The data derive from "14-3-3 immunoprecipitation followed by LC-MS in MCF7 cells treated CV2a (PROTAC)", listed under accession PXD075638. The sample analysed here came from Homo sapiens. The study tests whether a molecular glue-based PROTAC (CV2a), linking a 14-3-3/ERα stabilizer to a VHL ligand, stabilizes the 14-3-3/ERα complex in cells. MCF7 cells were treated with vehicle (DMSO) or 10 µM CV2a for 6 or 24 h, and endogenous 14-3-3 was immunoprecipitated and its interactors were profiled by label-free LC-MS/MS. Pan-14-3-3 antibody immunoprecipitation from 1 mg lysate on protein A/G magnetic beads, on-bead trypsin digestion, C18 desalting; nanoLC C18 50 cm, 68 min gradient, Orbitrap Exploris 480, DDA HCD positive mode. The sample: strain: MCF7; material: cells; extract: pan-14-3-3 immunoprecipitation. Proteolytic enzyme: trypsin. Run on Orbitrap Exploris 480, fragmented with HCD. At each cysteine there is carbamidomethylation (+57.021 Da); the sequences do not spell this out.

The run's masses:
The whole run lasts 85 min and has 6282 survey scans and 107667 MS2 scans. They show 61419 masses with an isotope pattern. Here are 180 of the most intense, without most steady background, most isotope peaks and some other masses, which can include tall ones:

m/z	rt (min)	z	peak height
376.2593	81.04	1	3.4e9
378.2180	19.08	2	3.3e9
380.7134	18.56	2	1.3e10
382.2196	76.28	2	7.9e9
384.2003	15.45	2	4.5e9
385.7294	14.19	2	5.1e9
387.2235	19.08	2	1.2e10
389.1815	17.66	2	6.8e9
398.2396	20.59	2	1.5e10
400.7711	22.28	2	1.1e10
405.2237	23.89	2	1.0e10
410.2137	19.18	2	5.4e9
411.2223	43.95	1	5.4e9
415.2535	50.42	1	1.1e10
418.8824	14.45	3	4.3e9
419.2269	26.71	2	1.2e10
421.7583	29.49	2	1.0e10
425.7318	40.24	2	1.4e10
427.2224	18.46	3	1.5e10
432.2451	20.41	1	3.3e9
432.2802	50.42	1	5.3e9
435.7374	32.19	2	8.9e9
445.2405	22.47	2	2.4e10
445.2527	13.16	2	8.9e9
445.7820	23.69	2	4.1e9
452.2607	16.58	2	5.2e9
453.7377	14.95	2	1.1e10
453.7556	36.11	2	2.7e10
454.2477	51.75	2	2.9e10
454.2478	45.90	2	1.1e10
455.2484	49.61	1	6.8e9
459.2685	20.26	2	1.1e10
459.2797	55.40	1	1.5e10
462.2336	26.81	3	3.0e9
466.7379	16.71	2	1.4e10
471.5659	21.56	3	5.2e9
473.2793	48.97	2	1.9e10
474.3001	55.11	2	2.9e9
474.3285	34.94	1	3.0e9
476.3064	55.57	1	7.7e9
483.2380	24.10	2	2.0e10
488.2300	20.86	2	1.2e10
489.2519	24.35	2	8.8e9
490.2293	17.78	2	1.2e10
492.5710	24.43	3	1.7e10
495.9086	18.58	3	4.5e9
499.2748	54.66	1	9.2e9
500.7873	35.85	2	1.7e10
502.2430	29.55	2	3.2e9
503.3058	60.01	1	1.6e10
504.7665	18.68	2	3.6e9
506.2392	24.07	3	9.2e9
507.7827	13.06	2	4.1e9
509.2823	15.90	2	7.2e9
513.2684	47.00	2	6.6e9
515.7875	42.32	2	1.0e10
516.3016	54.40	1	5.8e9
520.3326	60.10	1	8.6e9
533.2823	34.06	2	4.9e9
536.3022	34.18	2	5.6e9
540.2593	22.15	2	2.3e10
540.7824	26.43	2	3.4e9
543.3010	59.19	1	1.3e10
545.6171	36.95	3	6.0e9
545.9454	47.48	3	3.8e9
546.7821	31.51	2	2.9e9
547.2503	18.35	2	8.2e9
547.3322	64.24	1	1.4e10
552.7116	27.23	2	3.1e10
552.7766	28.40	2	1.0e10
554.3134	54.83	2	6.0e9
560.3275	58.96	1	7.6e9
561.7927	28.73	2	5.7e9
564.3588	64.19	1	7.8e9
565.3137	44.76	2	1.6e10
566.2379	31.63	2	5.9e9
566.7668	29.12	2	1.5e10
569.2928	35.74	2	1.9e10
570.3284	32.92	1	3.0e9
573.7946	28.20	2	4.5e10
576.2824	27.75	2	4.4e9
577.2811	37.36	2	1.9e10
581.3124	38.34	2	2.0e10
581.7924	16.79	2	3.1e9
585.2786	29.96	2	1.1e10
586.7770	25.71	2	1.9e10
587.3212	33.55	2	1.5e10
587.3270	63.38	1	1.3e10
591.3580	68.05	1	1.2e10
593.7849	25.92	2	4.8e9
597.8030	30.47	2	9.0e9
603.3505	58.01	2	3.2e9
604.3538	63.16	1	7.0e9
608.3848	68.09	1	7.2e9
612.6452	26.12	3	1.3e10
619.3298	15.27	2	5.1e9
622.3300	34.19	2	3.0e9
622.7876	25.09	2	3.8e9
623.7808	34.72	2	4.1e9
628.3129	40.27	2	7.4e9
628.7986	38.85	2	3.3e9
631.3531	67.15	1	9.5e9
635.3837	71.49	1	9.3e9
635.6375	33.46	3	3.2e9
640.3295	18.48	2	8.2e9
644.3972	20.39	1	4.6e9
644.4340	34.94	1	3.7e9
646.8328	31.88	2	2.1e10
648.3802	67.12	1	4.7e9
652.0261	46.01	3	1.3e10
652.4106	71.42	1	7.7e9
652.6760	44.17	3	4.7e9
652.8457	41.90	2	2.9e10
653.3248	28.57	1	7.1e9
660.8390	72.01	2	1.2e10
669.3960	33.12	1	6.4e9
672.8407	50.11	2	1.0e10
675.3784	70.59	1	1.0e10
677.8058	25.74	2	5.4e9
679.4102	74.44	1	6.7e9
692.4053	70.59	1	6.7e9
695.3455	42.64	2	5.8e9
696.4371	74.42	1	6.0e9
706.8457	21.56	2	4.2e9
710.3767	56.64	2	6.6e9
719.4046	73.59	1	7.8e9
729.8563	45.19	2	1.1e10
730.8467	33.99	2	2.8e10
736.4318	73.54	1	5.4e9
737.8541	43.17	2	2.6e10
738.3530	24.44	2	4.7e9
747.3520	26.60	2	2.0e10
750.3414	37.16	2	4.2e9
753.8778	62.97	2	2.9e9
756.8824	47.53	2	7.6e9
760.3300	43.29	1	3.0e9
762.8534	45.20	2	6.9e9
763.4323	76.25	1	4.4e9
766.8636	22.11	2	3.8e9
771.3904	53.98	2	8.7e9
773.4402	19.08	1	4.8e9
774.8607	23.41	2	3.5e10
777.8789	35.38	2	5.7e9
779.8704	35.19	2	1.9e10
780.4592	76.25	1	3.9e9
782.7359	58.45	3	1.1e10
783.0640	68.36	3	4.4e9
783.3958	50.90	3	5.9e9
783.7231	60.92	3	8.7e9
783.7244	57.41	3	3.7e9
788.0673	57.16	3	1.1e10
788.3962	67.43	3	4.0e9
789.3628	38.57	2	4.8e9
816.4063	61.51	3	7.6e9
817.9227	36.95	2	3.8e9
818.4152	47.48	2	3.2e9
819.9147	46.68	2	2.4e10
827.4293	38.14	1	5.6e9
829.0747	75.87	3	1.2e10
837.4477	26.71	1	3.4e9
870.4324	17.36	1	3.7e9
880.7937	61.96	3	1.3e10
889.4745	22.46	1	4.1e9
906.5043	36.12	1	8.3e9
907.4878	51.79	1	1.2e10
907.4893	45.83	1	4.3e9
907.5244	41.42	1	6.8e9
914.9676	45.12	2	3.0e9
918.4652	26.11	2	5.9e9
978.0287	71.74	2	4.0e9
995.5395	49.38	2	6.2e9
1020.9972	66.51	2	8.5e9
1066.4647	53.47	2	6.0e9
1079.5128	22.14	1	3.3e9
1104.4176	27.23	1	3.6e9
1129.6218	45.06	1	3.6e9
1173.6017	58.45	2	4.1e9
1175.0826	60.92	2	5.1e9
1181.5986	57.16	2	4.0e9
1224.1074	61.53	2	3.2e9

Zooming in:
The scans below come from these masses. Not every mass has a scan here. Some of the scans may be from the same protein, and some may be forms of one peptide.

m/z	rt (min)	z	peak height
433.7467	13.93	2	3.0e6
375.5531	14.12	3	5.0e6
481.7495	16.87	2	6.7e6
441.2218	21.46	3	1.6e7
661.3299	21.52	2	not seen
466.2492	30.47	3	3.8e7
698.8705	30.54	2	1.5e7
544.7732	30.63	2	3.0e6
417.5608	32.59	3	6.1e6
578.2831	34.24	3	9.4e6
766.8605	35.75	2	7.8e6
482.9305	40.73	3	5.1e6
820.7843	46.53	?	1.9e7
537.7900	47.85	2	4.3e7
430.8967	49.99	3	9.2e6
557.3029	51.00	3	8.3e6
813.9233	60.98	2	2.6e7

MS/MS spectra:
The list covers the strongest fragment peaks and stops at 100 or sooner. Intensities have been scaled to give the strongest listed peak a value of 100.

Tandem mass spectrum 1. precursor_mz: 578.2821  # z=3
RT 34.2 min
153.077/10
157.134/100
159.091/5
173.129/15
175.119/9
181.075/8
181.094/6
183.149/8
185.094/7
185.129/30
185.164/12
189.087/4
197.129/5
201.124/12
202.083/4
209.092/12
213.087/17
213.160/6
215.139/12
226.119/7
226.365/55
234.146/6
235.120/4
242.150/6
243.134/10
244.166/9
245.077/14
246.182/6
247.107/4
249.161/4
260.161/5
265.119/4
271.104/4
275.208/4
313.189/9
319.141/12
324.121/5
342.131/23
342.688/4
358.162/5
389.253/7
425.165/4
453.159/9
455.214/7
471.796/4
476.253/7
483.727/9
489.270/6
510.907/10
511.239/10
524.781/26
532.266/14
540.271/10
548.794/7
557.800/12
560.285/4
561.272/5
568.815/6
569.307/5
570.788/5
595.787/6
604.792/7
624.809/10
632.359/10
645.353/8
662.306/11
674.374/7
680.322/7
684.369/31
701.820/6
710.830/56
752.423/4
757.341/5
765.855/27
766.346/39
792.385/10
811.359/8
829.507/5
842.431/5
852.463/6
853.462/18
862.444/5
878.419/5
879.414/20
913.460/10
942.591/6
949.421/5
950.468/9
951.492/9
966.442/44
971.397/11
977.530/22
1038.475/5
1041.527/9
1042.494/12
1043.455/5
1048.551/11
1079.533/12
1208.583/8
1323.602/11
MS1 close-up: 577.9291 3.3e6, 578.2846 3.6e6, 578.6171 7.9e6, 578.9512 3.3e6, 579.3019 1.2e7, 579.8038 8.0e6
Labelled peaks: a2 157.134, imm. W 159.091, b2 185.129, y2 275.208, b3 313.189, int PDE-H2O 324.121, int PDE 342.131, int DEL 358.162, y3 389.253, int PDEL 455.214, y8++ 483.727, y9++ 540.271, y10-H2O++ 595.787, y10++ 604.792, y5 632.359, y11++ 662.306, y12-H2O++ 701.820, y12++ 710.830, y13-H2O++ 765.855, y13-NH3++ 766.346, y6 792.385, y7 879.414, y8-NH3 949.421, y8 966.442, y9 1079.533, y10 1208.583, y11 1323.602
Rank 1: AIQPDELSSCGWNKK
ID confidence: almost certain, 99%
Protein: Ras-specific guanine nucleotide-releasing factor RalGPS2 (RALGPS2, Q86X27)

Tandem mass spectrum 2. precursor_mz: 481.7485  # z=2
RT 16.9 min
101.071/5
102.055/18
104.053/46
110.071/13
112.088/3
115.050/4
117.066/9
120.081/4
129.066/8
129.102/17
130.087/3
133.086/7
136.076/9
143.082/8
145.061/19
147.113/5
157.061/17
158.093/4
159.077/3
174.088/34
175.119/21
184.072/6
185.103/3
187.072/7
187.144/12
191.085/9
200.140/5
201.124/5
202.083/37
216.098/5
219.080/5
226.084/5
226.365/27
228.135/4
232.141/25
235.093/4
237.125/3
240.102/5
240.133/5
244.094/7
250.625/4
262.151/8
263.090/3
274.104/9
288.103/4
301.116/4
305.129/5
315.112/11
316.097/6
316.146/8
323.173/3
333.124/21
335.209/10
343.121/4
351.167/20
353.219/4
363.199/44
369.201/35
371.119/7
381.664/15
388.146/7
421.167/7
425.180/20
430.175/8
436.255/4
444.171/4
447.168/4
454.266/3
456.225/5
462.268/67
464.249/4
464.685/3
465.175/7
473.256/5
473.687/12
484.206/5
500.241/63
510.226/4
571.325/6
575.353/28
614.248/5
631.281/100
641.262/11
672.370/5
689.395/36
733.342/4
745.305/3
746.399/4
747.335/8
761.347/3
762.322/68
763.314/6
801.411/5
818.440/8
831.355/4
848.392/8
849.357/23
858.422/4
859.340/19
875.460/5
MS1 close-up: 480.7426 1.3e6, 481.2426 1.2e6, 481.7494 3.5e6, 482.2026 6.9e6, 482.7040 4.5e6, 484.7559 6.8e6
Labelled peaks: imm. E 102.055, imm. R-NH3 112.088, a2 117.066, b2 145.061, y1-NH3 158.093, y1 175.119, y2 262.151, b3 274.104, int GEN 301.116, y3 363.199, b4-NH3 371.119, b4 388.146, y4 462.268, b5-NH3 484.206, y5 575.353, y6-NH3 672.370, y6 689.395, y7-NH3 801.411, y7 818.440, y8 875.460
Rank 1: SGENLVTSR
ID confidence: almost certain, 99%
Protein: Microtubule-associated serine/threonine-protein kinase 3 (MAST3, O60307)

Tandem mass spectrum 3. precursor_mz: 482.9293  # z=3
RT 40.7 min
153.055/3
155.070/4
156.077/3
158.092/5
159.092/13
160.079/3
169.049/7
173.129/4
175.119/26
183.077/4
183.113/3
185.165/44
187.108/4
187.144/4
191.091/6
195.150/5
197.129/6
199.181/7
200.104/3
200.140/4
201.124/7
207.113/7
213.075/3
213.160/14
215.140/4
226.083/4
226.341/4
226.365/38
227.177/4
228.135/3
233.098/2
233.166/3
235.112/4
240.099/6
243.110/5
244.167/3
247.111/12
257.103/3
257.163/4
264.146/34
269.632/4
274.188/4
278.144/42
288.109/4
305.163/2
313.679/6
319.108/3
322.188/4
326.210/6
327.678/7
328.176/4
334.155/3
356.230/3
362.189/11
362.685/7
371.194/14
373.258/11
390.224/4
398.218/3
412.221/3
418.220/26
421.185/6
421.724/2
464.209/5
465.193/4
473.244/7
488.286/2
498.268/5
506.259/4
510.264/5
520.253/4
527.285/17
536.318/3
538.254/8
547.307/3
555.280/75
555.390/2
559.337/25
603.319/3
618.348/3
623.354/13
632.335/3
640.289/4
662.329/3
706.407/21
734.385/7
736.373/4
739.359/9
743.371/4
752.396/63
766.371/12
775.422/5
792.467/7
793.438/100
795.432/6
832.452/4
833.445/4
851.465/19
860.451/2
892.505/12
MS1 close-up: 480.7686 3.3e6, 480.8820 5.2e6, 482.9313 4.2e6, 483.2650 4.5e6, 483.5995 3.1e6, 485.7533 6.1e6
Labelled peaks: y1-NH3 158.092, imm. W 159.092, y1 175.119, int VS 187.108, y2-NH3 257.163, b4-NH3++ 269.632, y2 274.188, b4++ 278.144, b5++ 327.678, int FW 334.155, y3-NH3 356.230, b6-H2O++ 362.189, b6-NH3++ 362.685, b6++ 371.194, y3 373.258, a3 390.224, b3 418.220, int SFW 421.185, int VSFW 520.253, a4 527.285, b4-NH3 538.254, b4 555.280, y4 559.337, y5 706.407, y6-H2O 775.422, y6 793.438, y7 892.505
Rank 1: RFNHVSFWVVR
ID confidence: almost certain, 99%
Protein: Ras-specific guanine nucleotide-releasing factor RalGPS2 (RALGPS2, Q86X27)

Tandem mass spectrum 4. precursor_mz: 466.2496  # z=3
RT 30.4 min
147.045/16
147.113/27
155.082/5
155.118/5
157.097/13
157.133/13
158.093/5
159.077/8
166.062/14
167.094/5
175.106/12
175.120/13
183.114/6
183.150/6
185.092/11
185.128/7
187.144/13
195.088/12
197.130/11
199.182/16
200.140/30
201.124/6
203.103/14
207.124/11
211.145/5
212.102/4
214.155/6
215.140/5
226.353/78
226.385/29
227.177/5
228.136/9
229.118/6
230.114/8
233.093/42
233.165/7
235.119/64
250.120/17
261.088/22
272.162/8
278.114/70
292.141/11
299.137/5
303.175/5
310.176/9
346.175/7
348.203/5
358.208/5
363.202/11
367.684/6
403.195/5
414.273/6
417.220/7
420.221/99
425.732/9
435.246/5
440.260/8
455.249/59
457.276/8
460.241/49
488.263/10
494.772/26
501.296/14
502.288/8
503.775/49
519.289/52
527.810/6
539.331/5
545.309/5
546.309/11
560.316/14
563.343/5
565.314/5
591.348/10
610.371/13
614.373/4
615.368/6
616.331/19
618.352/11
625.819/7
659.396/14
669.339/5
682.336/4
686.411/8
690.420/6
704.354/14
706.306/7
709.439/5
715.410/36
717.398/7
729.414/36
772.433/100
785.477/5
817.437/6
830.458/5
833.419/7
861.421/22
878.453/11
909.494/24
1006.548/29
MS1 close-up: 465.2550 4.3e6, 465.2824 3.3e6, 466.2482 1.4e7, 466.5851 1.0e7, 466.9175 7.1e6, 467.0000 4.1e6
Labelled peaks: int GP 155.082, int VG 157.097, y1-NH3 158.093, int HG-CO 167.094, y1 175.120, int IP-CO 183.150, int HG 195.088, int PV 197.130, int NI-CO 200.140, int PH-CO 207.124, int IP 211.145, int NI 228.136, int PH 235.119, a2 250.120, b2-NH3 261.088, b2 278.114, int PHG 292.141, y3-NH3 346.175, int IPH 348.203, y7++ 358.208, y3 363.202, y4-NH3 403.195, y4 420.221, y9++ 455.249, precursor-H2O+++ 460.241, int PHGPV 488.263, y10-H2O++ 494.772, y10++ 503.775, y5 519.289, y11++ 560.316, y6 618.352, b6 682.336, y7 715.410, y8 772.433, b8-NH3 861.421, b8 878.453, y9 909.494, y10 1006.548
Rank 1: YNIPHGPVVGSTR
ID confidence: almost certain, 99%
Protein: Emerin (EMD, P50402)
Likely co-fragmented peptide: KVLCLAVAVGHVK [z=3] - y1 147.113, y4 440.260, y5 539.331, y6 610.371, b5 614.373, y7 709.439

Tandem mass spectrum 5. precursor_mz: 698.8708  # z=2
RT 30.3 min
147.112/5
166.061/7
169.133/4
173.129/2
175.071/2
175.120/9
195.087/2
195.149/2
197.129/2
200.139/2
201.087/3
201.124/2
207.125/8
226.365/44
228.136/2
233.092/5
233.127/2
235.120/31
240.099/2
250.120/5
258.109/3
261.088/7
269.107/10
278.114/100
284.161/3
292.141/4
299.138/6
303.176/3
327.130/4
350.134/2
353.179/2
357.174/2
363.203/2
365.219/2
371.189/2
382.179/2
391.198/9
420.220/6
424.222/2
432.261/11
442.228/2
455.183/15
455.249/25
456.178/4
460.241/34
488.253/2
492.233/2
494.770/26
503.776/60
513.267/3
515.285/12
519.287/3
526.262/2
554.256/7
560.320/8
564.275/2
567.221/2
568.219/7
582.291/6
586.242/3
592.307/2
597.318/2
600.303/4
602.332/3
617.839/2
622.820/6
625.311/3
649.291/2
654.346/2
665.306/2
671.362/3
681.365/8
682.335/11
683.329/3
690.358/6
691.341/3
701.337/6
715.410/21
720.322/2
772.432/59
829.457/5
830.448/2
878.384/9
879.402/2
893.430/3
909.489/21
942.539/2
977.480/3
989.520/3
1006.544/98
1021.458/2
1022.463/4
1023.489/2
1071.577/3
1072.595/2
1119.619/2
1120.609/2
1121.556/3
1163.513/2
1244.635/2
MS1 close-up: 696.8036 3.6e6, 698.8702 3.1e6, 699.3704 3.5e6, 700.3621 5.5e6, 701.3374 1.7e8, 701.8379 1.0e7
Same neutral mass as scan 4, in a different charge state and at about the same time. Shared peaks include that scan's y5, y7, y8, y9, y9++, y10, y10++ and y11++.
Labelled peaks: int PV-CO 169.133, y1 175.120, int HG 195.087, int PV 197.129, int NI-CO 200.139, int PH-CO 207.125, int NI 228.136, int PH 235.120, a2 250.120, b2-NH3 261.088, b2 278.114, int PHG 292.141, y3 363.203, b3 391.198, y4 420.220, y9++ 455.249, b4 488.253, y10-H2O++ 494.770, y10++ 503.776, y5 519.287, y11++ 560.320, a5 597.318, b5 625.311, b6-NH3 665.306, b6 682.335, precursor-NH3++ 690.358, y7 715.410, y8 772.432, y9 909.489, y10-NH3 989.520, y10 1006.544, y11 1119.619
Rank 1: YNIPHGPVVGSTR
ID confidence: almost certain, 99%
Protein: Emerin (EMD, P50402)

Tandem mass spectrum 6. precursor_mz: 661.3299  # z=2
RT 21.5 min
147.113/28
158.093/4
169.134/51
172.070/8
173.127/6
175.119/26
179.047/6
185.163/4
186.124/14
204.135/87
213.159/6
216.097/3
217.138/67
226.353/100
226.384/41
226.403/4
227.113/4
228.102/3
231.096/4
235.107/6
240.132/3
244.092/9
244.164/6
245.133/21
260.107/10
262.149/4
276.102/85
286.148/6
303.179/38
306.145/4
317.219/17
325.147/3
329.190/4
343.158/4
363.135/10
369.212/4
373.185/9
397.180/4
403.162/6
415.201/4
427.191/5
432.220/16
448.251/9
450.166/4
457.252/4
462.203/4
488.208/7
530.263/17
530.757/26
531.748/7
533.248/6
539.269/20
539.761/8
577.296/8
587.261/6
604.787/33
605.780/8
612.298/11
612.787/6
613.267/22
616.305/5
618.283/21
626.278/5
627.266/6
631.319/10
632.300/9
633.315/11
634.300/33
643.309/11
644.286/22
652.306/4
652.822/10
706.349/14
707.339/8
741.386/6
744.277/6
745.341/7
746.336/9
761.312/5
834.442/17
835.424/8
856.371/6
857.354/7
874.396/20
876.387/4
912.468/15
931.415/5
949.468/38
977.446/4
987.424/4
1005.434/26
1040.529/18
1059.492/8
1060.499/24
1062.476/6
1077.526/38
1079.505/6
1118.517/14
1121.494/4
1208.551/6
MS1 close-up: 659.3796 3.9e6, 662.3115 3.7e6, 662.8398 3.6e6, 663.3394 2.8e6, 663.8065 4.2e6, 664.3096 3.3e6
Labelled peaks: y1 147.113, y2-H2O 186.124, y2 204.135, int QD-CO 216.097, a2 217.138, int QD 244.092, b2 245.133, int MQ 260.107, y3 317.219, b3 373.185, y4 448.251, b4 488.208, y9-H2O++ 530.263, y9-NH3++ 530.757, y9++ 539.269, y5 577.296, y10++ 604.787, b5 616.305, precursor-NH3++ 652.822, y6 706.349, b6 745.341, y7 834.442, b7-H2O 856.371, b7-NH3 857.354, b7 874.396, y8 949.468, a8 977.446, b8-H2O 987.424, b8 1005.434, y9-NH3 1060.499, y9 1077.526, b9 1118.517, y10 1208.551
Rank 1: LMQDKEEMIGK
ID confidence: almost certain, 99%
Protein: PRKC apoptosis WT1 regulator protein (PAWR, Q96IZ0)

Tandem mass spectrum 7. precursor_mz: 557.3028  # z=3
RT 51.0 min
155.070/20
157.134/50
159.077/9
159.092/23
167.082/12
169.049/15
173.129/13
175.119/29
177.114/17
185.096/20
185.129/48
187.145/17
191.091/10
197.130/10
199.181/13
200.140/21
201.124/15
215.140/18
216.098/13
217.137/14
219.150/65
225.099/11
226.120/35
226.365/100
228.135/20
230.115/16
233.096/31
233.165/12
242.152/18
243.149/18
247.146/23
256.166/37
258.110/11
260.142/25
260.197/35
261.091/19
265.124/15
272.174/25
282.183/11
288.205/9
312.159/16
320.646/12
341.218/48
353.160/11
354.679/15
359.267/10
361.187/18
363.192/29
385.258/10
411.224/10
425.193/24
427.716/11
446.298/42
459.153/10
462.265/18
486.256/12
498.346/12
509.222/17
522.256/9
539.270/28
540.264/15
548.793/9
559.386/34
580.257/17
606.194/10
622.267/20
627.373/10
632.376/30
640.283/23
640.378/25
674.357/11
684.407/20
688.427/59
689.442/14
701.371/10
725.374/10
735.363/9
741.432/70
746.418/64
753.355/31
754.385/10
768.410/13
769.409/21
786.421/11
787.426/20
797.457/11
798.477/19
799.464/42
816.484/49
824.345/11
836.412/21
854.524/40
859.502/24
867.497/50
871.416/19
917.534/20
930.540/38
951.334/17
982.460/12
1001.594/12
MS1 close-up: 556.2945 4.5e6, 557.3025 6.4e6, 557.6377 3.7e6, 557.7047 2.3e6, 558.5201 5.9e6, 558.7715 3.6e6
Labelled peaks: imm. W 159.092, y4-NH3++ 215.140, a2 260.142, y2 260.197, b5++ 320.646, int HSQ 353.160, y3 359.267, b3 425.193, b7++ 427.716, y4 446.298, y5 559.386, b5-H2O 622.267, b5 640.283, y6 688.427, a6 725.374, b6-H2O 735.363, b6 753.355, y7-H2O 798.477, y7-NH3 799.464, y7 816.484, b7-H2O 836.412, y8 917.534, b8 982.460
Rank 1: TWHSQLTQEISVLK
ID confidence: almost certain, 99%
Protein: Protein KIBRA (WWC1, Q8IX03)

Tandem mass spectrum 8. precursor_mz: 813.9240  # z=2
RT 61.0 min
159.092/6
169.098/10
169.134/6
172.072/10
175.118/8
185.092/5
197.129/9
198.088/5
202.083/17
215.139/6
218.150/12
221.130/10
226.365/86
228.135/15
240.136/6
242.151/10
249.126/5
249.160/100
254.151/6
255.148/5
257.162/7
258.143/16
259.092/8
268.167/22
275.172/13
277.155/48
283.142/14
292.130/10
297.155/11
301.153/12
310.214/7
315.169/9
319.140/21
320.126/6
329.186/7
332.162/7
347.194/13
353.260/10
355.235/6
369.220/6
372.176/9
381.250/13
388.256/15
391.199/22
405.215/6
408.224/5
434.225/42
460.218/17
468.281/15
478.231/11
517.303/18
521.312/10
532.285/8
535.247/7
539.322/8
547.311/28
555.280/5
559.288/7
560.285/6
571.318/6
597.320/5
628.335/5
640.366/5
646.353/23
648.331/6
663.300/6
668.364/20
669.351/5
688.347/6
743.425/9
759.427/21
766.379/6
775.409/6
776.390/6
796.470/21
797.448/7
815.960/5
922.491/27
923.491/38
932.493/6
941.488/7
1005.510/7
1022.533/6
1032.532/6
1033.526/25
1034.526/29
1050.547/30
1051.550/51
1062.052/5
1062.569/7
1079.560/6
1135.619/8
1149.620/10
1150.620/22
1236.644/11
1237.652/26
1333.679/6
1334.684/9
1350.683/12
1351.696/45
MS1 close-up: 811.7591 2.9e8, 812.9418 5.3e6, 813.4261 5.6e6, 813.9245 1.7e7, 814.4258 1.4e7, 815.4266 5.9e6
Labelled peaks: a2 249.160, y2-H2O 257.162, y2-NH3 258.143, y2 275.172, b2 277.155, int NSV-H2O 283.142, int LNS-H2O 297.155, int NSV 301.153, int LNS 315.169, int IEE 372.176, y3 388.256, b3 391.199, int QYI 405.215, b4-H2O 460.218, b4 478.231, y4 517.303, b5-H2O 559.288, y5-H2O 628.335, y6 759.427, y7 922.491, y8-H2O 1032.532, y8-NH3 1033.526, y8-NH3 isotope 1034.526, y8 1050.547, y9 1149.620, y10 1236.644, y11 1350.683
Rank 1: YLNSVQYIEELQK
ID confidence: almost certain, 99%
Protein: Ras-specific guanine nucleotide-releasing factor RalGPS2 (RALGPS2, Q86X27)

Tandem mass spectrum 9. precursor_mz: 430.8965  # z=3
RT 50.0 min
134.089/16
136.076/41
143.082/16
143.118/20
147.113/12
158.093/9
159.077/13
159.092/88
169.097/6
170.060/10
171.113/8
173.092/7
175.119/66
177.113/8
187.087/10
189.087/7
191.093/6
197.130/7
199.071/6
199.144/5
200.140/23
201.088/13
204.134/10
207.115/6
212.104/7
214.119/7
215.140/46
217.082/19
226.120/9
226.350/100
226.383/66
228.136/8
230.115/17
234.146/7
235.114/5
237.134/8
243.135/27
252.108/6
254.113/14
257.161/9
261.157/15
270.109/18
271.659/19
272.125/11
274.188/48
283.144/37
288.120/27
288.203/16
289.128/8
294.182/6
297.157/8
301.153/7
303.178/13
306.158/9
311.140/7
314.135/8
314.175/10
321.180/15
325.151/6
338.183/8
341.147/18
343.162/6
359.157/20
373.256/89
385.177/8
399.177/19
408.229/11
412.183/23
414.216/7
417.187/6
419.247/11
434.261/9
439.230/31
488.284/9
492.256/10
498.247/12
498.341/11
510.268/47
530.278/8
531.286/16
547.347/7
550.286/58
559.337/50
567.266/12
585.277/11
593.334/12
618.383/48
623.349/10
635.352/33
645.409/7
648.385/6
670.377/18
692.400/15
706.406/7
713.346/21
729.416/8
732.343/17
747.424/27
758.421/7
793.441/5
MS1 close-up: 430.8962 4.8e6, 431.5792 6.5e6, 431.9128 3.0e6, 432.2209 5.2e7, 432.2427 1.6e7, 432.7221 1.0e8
Against scan 3, this peptide measures about 156.10 Da lighter. Shared peaks include scan 3's y1, y2, y3, y4, y5 and y6. Moved by the same mass: scan 3's b4 to 399.177 (b3 here).
Labelled peaks: y1-NH3 158.093, imm. W 159.092, y1 175.119, y2-NH3 257.161, y4-NH3++ 271.659, y2 274.188, y3 373.256, b3 399.177, b4 498.247, y4 559.337, b5-H2O 567.266, b5 585.277, y5 706.406, b6 732.343, y6 793.441
Rank 1: FNHVSFWVVR
ID confidence: almost certain, 99%
Protein: Ras-specific guanine nucleotide-releasing factor RalGPS2 (RALGPS2, Q86X27)

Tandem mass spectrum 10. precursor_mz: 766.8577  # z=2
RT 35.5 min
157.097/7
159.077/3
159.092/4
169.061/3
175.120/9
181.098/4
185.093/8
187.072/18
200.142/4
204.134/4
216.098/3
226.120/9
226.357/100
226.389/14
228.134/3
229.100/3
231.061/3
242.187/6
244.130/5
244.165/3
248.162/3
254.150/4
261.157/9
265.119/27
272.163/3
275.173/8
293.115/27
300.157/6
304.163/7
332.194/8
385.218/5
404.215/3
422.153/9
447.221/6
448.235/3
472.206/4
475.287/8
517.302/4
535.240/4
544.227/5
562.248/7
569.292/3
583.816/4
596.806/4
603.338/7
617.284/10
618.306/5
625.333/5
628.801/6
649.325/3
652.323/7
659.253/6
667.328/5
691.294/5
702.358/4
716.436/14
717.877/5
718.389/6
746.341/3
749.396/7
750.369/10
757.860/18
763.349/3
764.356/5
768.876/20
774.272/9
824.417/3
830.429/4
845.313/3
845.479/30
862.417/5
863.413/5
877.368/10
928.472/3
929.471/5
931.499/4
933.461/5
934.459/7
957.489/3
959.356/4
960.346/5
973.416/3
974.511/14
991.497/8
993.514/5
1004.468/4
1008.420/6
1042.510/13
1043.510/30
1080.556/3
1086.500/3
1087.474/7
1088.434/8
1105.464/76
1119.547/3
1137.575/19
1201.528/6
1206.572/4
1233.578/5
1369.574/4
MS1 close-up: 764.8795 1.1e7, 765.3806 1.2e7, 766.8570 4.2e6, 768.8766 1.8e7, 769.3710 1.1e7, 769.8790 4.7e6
Labelled peaks: a2 159.077, imm. W 159.092, b2-H2O 169.061, b2 187.072, y2-NH3 244.130, y2 261.157, a3 272.163, b3 300.157, y3 332.194, y4 447.221, b9-NH3++ 535.240, int PMWE 544.227, y5 562.248, y10++ 617.284, int PMWED 659.253, y6 691.294, precursor-H2O++ 757.860, b7-H2O 824.417, y7 877.368, y8 1008.420, b9 1086.500, y9-NH3 1088.434, y9 1105.464, b10 1201.528, y10 1233.578, b12-NH3 1369.574
Rank 1: EGIKPMWEDDANK
ID confidence: almost certain, 99%
Protein: Eukaryotic translation initiation factor 4E type 2 (EIF4E2, O60573)

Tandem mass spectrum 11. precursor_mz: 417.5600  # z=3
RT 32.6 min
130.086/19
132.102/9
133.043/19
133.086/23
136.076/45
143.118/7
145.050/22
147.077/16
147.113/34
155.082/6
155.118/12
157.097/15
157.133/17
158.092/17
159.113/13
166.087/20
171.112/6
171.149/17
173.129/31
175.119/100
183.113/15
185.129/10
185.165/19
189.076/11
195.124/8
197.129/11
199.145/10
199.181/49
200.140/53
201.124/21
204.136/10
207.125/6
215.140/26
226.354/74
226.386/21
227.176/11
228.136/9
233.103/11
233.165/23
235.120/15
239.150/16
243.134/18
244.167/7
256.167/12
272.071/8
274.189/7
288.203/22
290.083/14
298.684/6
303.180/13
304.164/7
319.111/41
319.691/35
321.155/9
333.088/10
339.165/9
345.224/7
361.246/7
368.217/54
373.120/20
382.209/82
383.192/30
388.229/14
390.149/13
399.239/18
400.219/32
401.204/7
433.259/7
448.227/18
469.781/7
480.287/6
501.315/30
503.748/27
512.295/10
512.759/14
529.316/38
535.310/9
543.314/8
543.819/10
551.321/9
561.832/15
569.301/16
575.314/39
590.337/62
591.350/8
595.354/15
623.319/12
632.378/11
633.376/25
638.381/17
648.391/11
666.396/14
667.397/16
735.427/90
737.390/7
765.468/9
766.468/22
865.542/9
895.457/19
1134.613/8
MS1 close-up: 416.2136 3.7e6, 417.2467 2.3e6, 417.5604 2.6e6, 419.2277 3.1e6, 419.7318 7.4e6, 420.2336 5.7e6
Labelled peaks: imm. C(cam) 133.043, y1-NH3 158.092, y1 175.119, a2 199.181, b2 227.176, y2 274.189, y5++ 319.691, y6++ 368.217, y3 388.229, y7++ 448.227, y4 501.315, y8-H2O++ 503.748, y8++ 512.759, y9++ 569.301, y5 638.381, y6 735.427, y7 895.457
Rank 1: LLECPHLNVR
ID confidence: almost certain, 99%
Protein: Importin-4 (IPO4, Q8TEX9)
Likely co-fragmented peptide: NLGVVVAPHTLK [z=3] - y1 147.113, b2 228.136, y3 361.246, y5 595.354, y6 666.396, y7 765.468

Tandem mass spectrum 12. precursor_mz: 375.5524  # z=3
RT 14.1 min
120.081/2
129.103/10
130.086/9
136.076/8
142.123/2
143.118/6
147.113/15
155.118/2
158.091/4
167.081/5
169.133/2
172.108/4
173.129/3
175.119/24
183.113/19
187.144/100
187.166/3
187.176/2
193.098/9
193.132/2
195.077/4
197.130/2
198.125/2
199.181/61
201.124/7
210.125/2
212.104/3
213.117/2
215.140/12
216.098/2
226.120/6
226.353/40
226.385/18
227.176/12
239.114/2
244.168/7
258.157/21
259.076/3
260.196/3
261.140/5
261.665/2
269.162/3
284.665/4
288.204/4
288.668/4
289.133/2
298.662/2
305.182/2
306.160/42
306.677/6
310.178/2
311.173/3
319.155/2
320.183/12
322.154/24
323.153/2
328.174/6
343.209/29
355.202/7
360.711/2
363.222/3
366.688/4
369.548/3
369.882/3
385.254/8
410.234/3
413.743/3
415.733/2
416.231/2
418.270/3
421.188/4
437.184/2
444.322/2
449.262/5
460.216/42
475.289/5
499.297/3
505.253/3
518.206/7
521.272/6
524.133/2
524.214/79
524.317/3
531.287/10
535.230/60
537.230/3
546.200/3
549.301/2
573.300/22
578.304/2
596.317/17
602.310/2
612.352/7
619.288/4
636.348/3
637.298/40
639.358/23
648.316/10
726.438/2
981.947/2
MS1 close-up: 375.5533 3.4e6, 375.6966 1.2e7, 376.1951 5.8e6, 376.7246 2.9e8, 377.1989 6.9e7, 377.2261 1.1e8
Labelled peaks: y1-H2O 129.103, y1-NH3 130.086, y1 147.113, b2-H2O 210.125, y2 260.196, y5++ 306.677, y6++ 363.222, precursor-H2O+++ 369.548, precursor-NH3+++ 369.882, y7++ 413.743, y8++ 449.262, y4 475.289, y5 612.352
Rank 1: QVATLHSQLK
ID confidence: highly likely, 90%
Protein: Protein KIBRA (WWC1, Q8IX03)

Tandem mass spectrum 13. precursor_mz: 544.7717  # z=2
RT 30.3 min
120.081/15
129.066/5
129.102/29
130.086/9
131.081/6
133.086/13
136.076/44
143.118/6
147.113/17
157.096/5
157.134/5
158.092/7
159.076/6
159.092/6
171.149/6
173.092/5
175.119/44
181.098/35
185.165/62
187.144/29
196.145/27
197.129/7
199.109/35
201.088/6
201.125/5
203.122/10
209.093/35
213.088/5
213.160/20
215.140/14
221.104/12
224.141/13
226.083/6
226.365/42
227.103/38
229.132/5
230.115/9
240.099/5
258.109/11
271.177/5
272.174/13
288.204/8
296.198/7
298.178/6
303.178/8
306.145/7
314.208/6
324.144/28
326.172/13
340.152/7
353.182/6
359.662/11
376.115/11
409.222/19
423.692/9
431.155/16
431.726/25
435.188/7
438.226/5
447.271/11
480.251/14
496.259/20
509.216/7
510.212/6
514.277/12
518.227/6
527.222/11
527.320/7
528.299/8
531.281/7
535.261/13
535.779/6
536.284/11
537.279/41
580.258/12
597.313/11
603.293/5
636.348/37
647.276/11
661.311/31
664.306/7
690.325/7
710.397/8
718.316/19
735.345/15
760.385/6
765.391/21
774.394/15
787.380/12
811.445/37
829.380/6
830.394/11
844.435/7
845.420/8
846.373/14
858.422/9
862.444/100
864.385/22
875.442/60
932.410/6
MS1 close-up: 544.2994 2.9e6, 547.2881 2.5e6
Labelled peaks: imm. F 120.081, y1-NH3 158.092, y1 175.119, a2 199.109, b2-H2O 209.093, b2 227.103, b3-H2O 306.145, int PEV 326.172, y3 409.222, y7++ 431.726, b4-H2O 435.188, y8++ 480.251, y4 537.279, y5 636.348, y6 765.391, y7-H2O 844.435, y7-NH3 845.420, y7 862.444
Rank 1: EPPEVQSFR
ID confidence: almost certain, 99%
Protein: Protein KIBRA (WWC1, Q8IX03)

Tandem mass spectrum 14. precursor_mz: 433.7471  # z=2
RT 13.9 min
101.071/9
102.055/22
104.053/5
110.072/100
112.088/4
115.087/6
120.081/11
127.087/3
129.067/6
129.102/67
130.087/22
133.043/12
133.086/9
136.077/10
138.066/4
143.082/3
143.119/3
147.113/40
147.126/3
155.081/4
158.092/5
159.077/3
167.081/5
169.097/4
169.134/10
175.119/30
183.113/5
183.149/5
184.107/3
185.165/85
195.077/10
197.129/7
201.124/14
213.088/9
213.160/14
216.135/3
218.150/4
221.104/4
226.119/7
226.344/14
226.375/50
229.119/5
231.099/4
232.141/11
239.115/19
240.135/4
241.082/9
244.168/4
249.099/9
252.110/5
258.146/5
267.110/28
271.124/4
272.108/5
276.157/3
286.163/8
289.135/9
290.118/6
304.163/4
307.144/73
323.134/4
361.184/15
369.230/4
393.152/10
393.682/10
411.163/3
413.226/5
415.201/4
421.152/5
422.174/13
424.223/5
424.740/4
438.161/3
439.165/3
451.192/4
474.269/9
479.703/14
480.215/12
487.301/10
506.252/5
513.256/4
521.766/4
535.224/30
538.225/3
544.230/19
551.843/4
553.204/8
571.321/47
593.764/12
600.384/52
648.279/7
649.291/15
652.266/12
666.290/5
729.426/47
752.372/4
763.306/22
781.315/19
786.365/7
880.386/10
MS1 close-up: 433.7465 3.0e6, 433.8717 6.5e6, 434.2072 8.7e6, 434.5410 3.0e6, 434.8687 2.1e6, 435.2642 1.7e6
Labelled peaks: imm. Q 101.071, imm. E 102.055, imm. H 110.072, imm. R-NH3 112.088, y1-NH3 158.092, y1 175.119, b4++ 226.119, a2 239.115, b2-H2O 249.099, b2 267.110, precursor-H2O++ 424.740, y4 487.301, y5 600.384, y6 729.426
Rank 1: HELAQLR
ID confidence: almost certain, 98%
Protein: Huntingtin-interacting protein 1-related protein (HIP1R, O75146)

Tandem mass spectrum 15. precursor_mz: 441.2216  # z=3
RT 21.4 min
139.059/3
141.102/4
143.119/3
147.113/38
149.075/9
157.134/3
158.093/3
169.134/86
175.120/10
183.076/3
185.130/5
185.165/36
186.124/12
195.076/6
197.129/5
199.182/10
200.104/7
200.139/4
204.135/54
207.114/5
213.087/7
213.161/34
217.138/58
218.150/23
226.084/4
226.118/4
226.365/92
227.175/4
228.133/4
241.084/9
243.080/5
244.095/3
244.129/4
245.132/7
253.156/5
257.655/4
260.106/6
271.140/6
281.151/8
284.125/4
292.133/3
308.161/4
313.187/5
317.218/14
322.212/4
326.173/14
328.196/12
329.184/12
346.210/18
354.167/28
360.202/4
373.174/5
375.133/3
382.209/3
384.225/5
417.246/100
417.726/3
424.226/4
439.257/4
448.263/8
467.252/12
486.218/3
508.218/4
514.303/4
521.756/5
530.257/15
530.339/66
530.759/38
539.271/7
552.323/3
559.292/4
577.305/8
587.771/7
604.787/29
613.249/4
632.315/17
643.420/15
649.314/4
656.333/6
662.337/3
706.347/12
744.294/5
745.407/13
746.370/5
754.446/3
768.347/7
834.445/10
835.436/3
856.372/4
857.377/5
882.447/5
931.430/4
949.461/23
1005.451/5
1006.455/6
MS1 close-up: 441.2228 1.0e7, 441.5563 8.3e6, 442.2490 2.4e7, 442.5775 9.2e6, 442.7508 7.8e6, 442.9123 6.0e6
The same neutral mass as scan 6, in a different charge state and at about the same time. Recurring here: scan 6's y2, y3, y5, y6, y7, y8, y9++ and y10++.
Labelled peaks: y1 147.113, y2-H2O 186.124, y2 204.135, a2 217.138, b2 245.132, y3 317.218, b6++ 373.174, int MQD 375.133, y7++ 417.726, y4 448.263, y9-H2O++ 530.257, y9-NH3++ 530.759, y9++ 539.271, y5-H2O 559.292, y5 577.305, y10++ 604.787, y6 706.347, y7 834.445, b7-H2O 856.372, b7-NH3 857.377, y8 949.461, b8 1005.451, b8 isotope 1006.455
Rank 1: LMQDKEEMIGK
ID confidence: almost certain, 99%
Protein: PRKC apoptosis WT1 regulator protein (PAWR, Q96IZ0)

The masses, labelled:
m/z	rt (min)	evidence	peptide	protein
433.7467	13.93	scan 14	HELAQLR	HIP1R
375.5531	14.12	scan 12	QVATLHSQLK	WWC1
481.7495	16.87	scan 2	SGENLVTSR	MAST3
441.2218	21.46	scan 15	LMQDKEEMIGK	PAWR
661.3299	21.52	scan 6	LMQDKEEMIGK	PAWR
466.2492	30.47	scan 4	YNIPHGPVVGSTR	EMD
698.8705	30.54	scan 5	YNIPHGPVVGSTR	EMD
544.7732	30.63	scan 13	EPPEVQSFR	WWC1
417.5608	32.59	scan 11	LLECPHLNVR	IPO4
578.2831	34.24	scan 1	AIQPDELSSCGWNKK	RALGPS2
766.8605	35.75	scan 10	EGIKPMWEDDANK	EIF4E2
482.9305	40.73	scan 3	RFNHVSFWVVR	RALGPS2
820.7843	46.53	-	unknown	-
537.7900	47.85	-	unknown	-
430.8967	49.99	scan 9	FNHVSFWVVR	RALGPS2
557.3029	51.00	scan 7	TWHSQLTQEISVLK	WWC1
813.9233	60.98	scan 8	YLNSVQYIEELQK	RALGPS2

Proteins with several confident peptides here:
- Scans 1, 3, 8 and 9: 4 peptides of Ras-specific guanine nucleotide-releasing factor RalGPS2 (RALGPS2, Q86X27). These scans cover residues 67-81, 96-106 and 259-271 of its 583 residues.
- Scans 7, 12 and 13: 3 peptides of Protein KIBRA (WWC1, Q8IX03). These scans cover residues 415-424, 1000-1013 and 1084-1092 of its 1113 residues.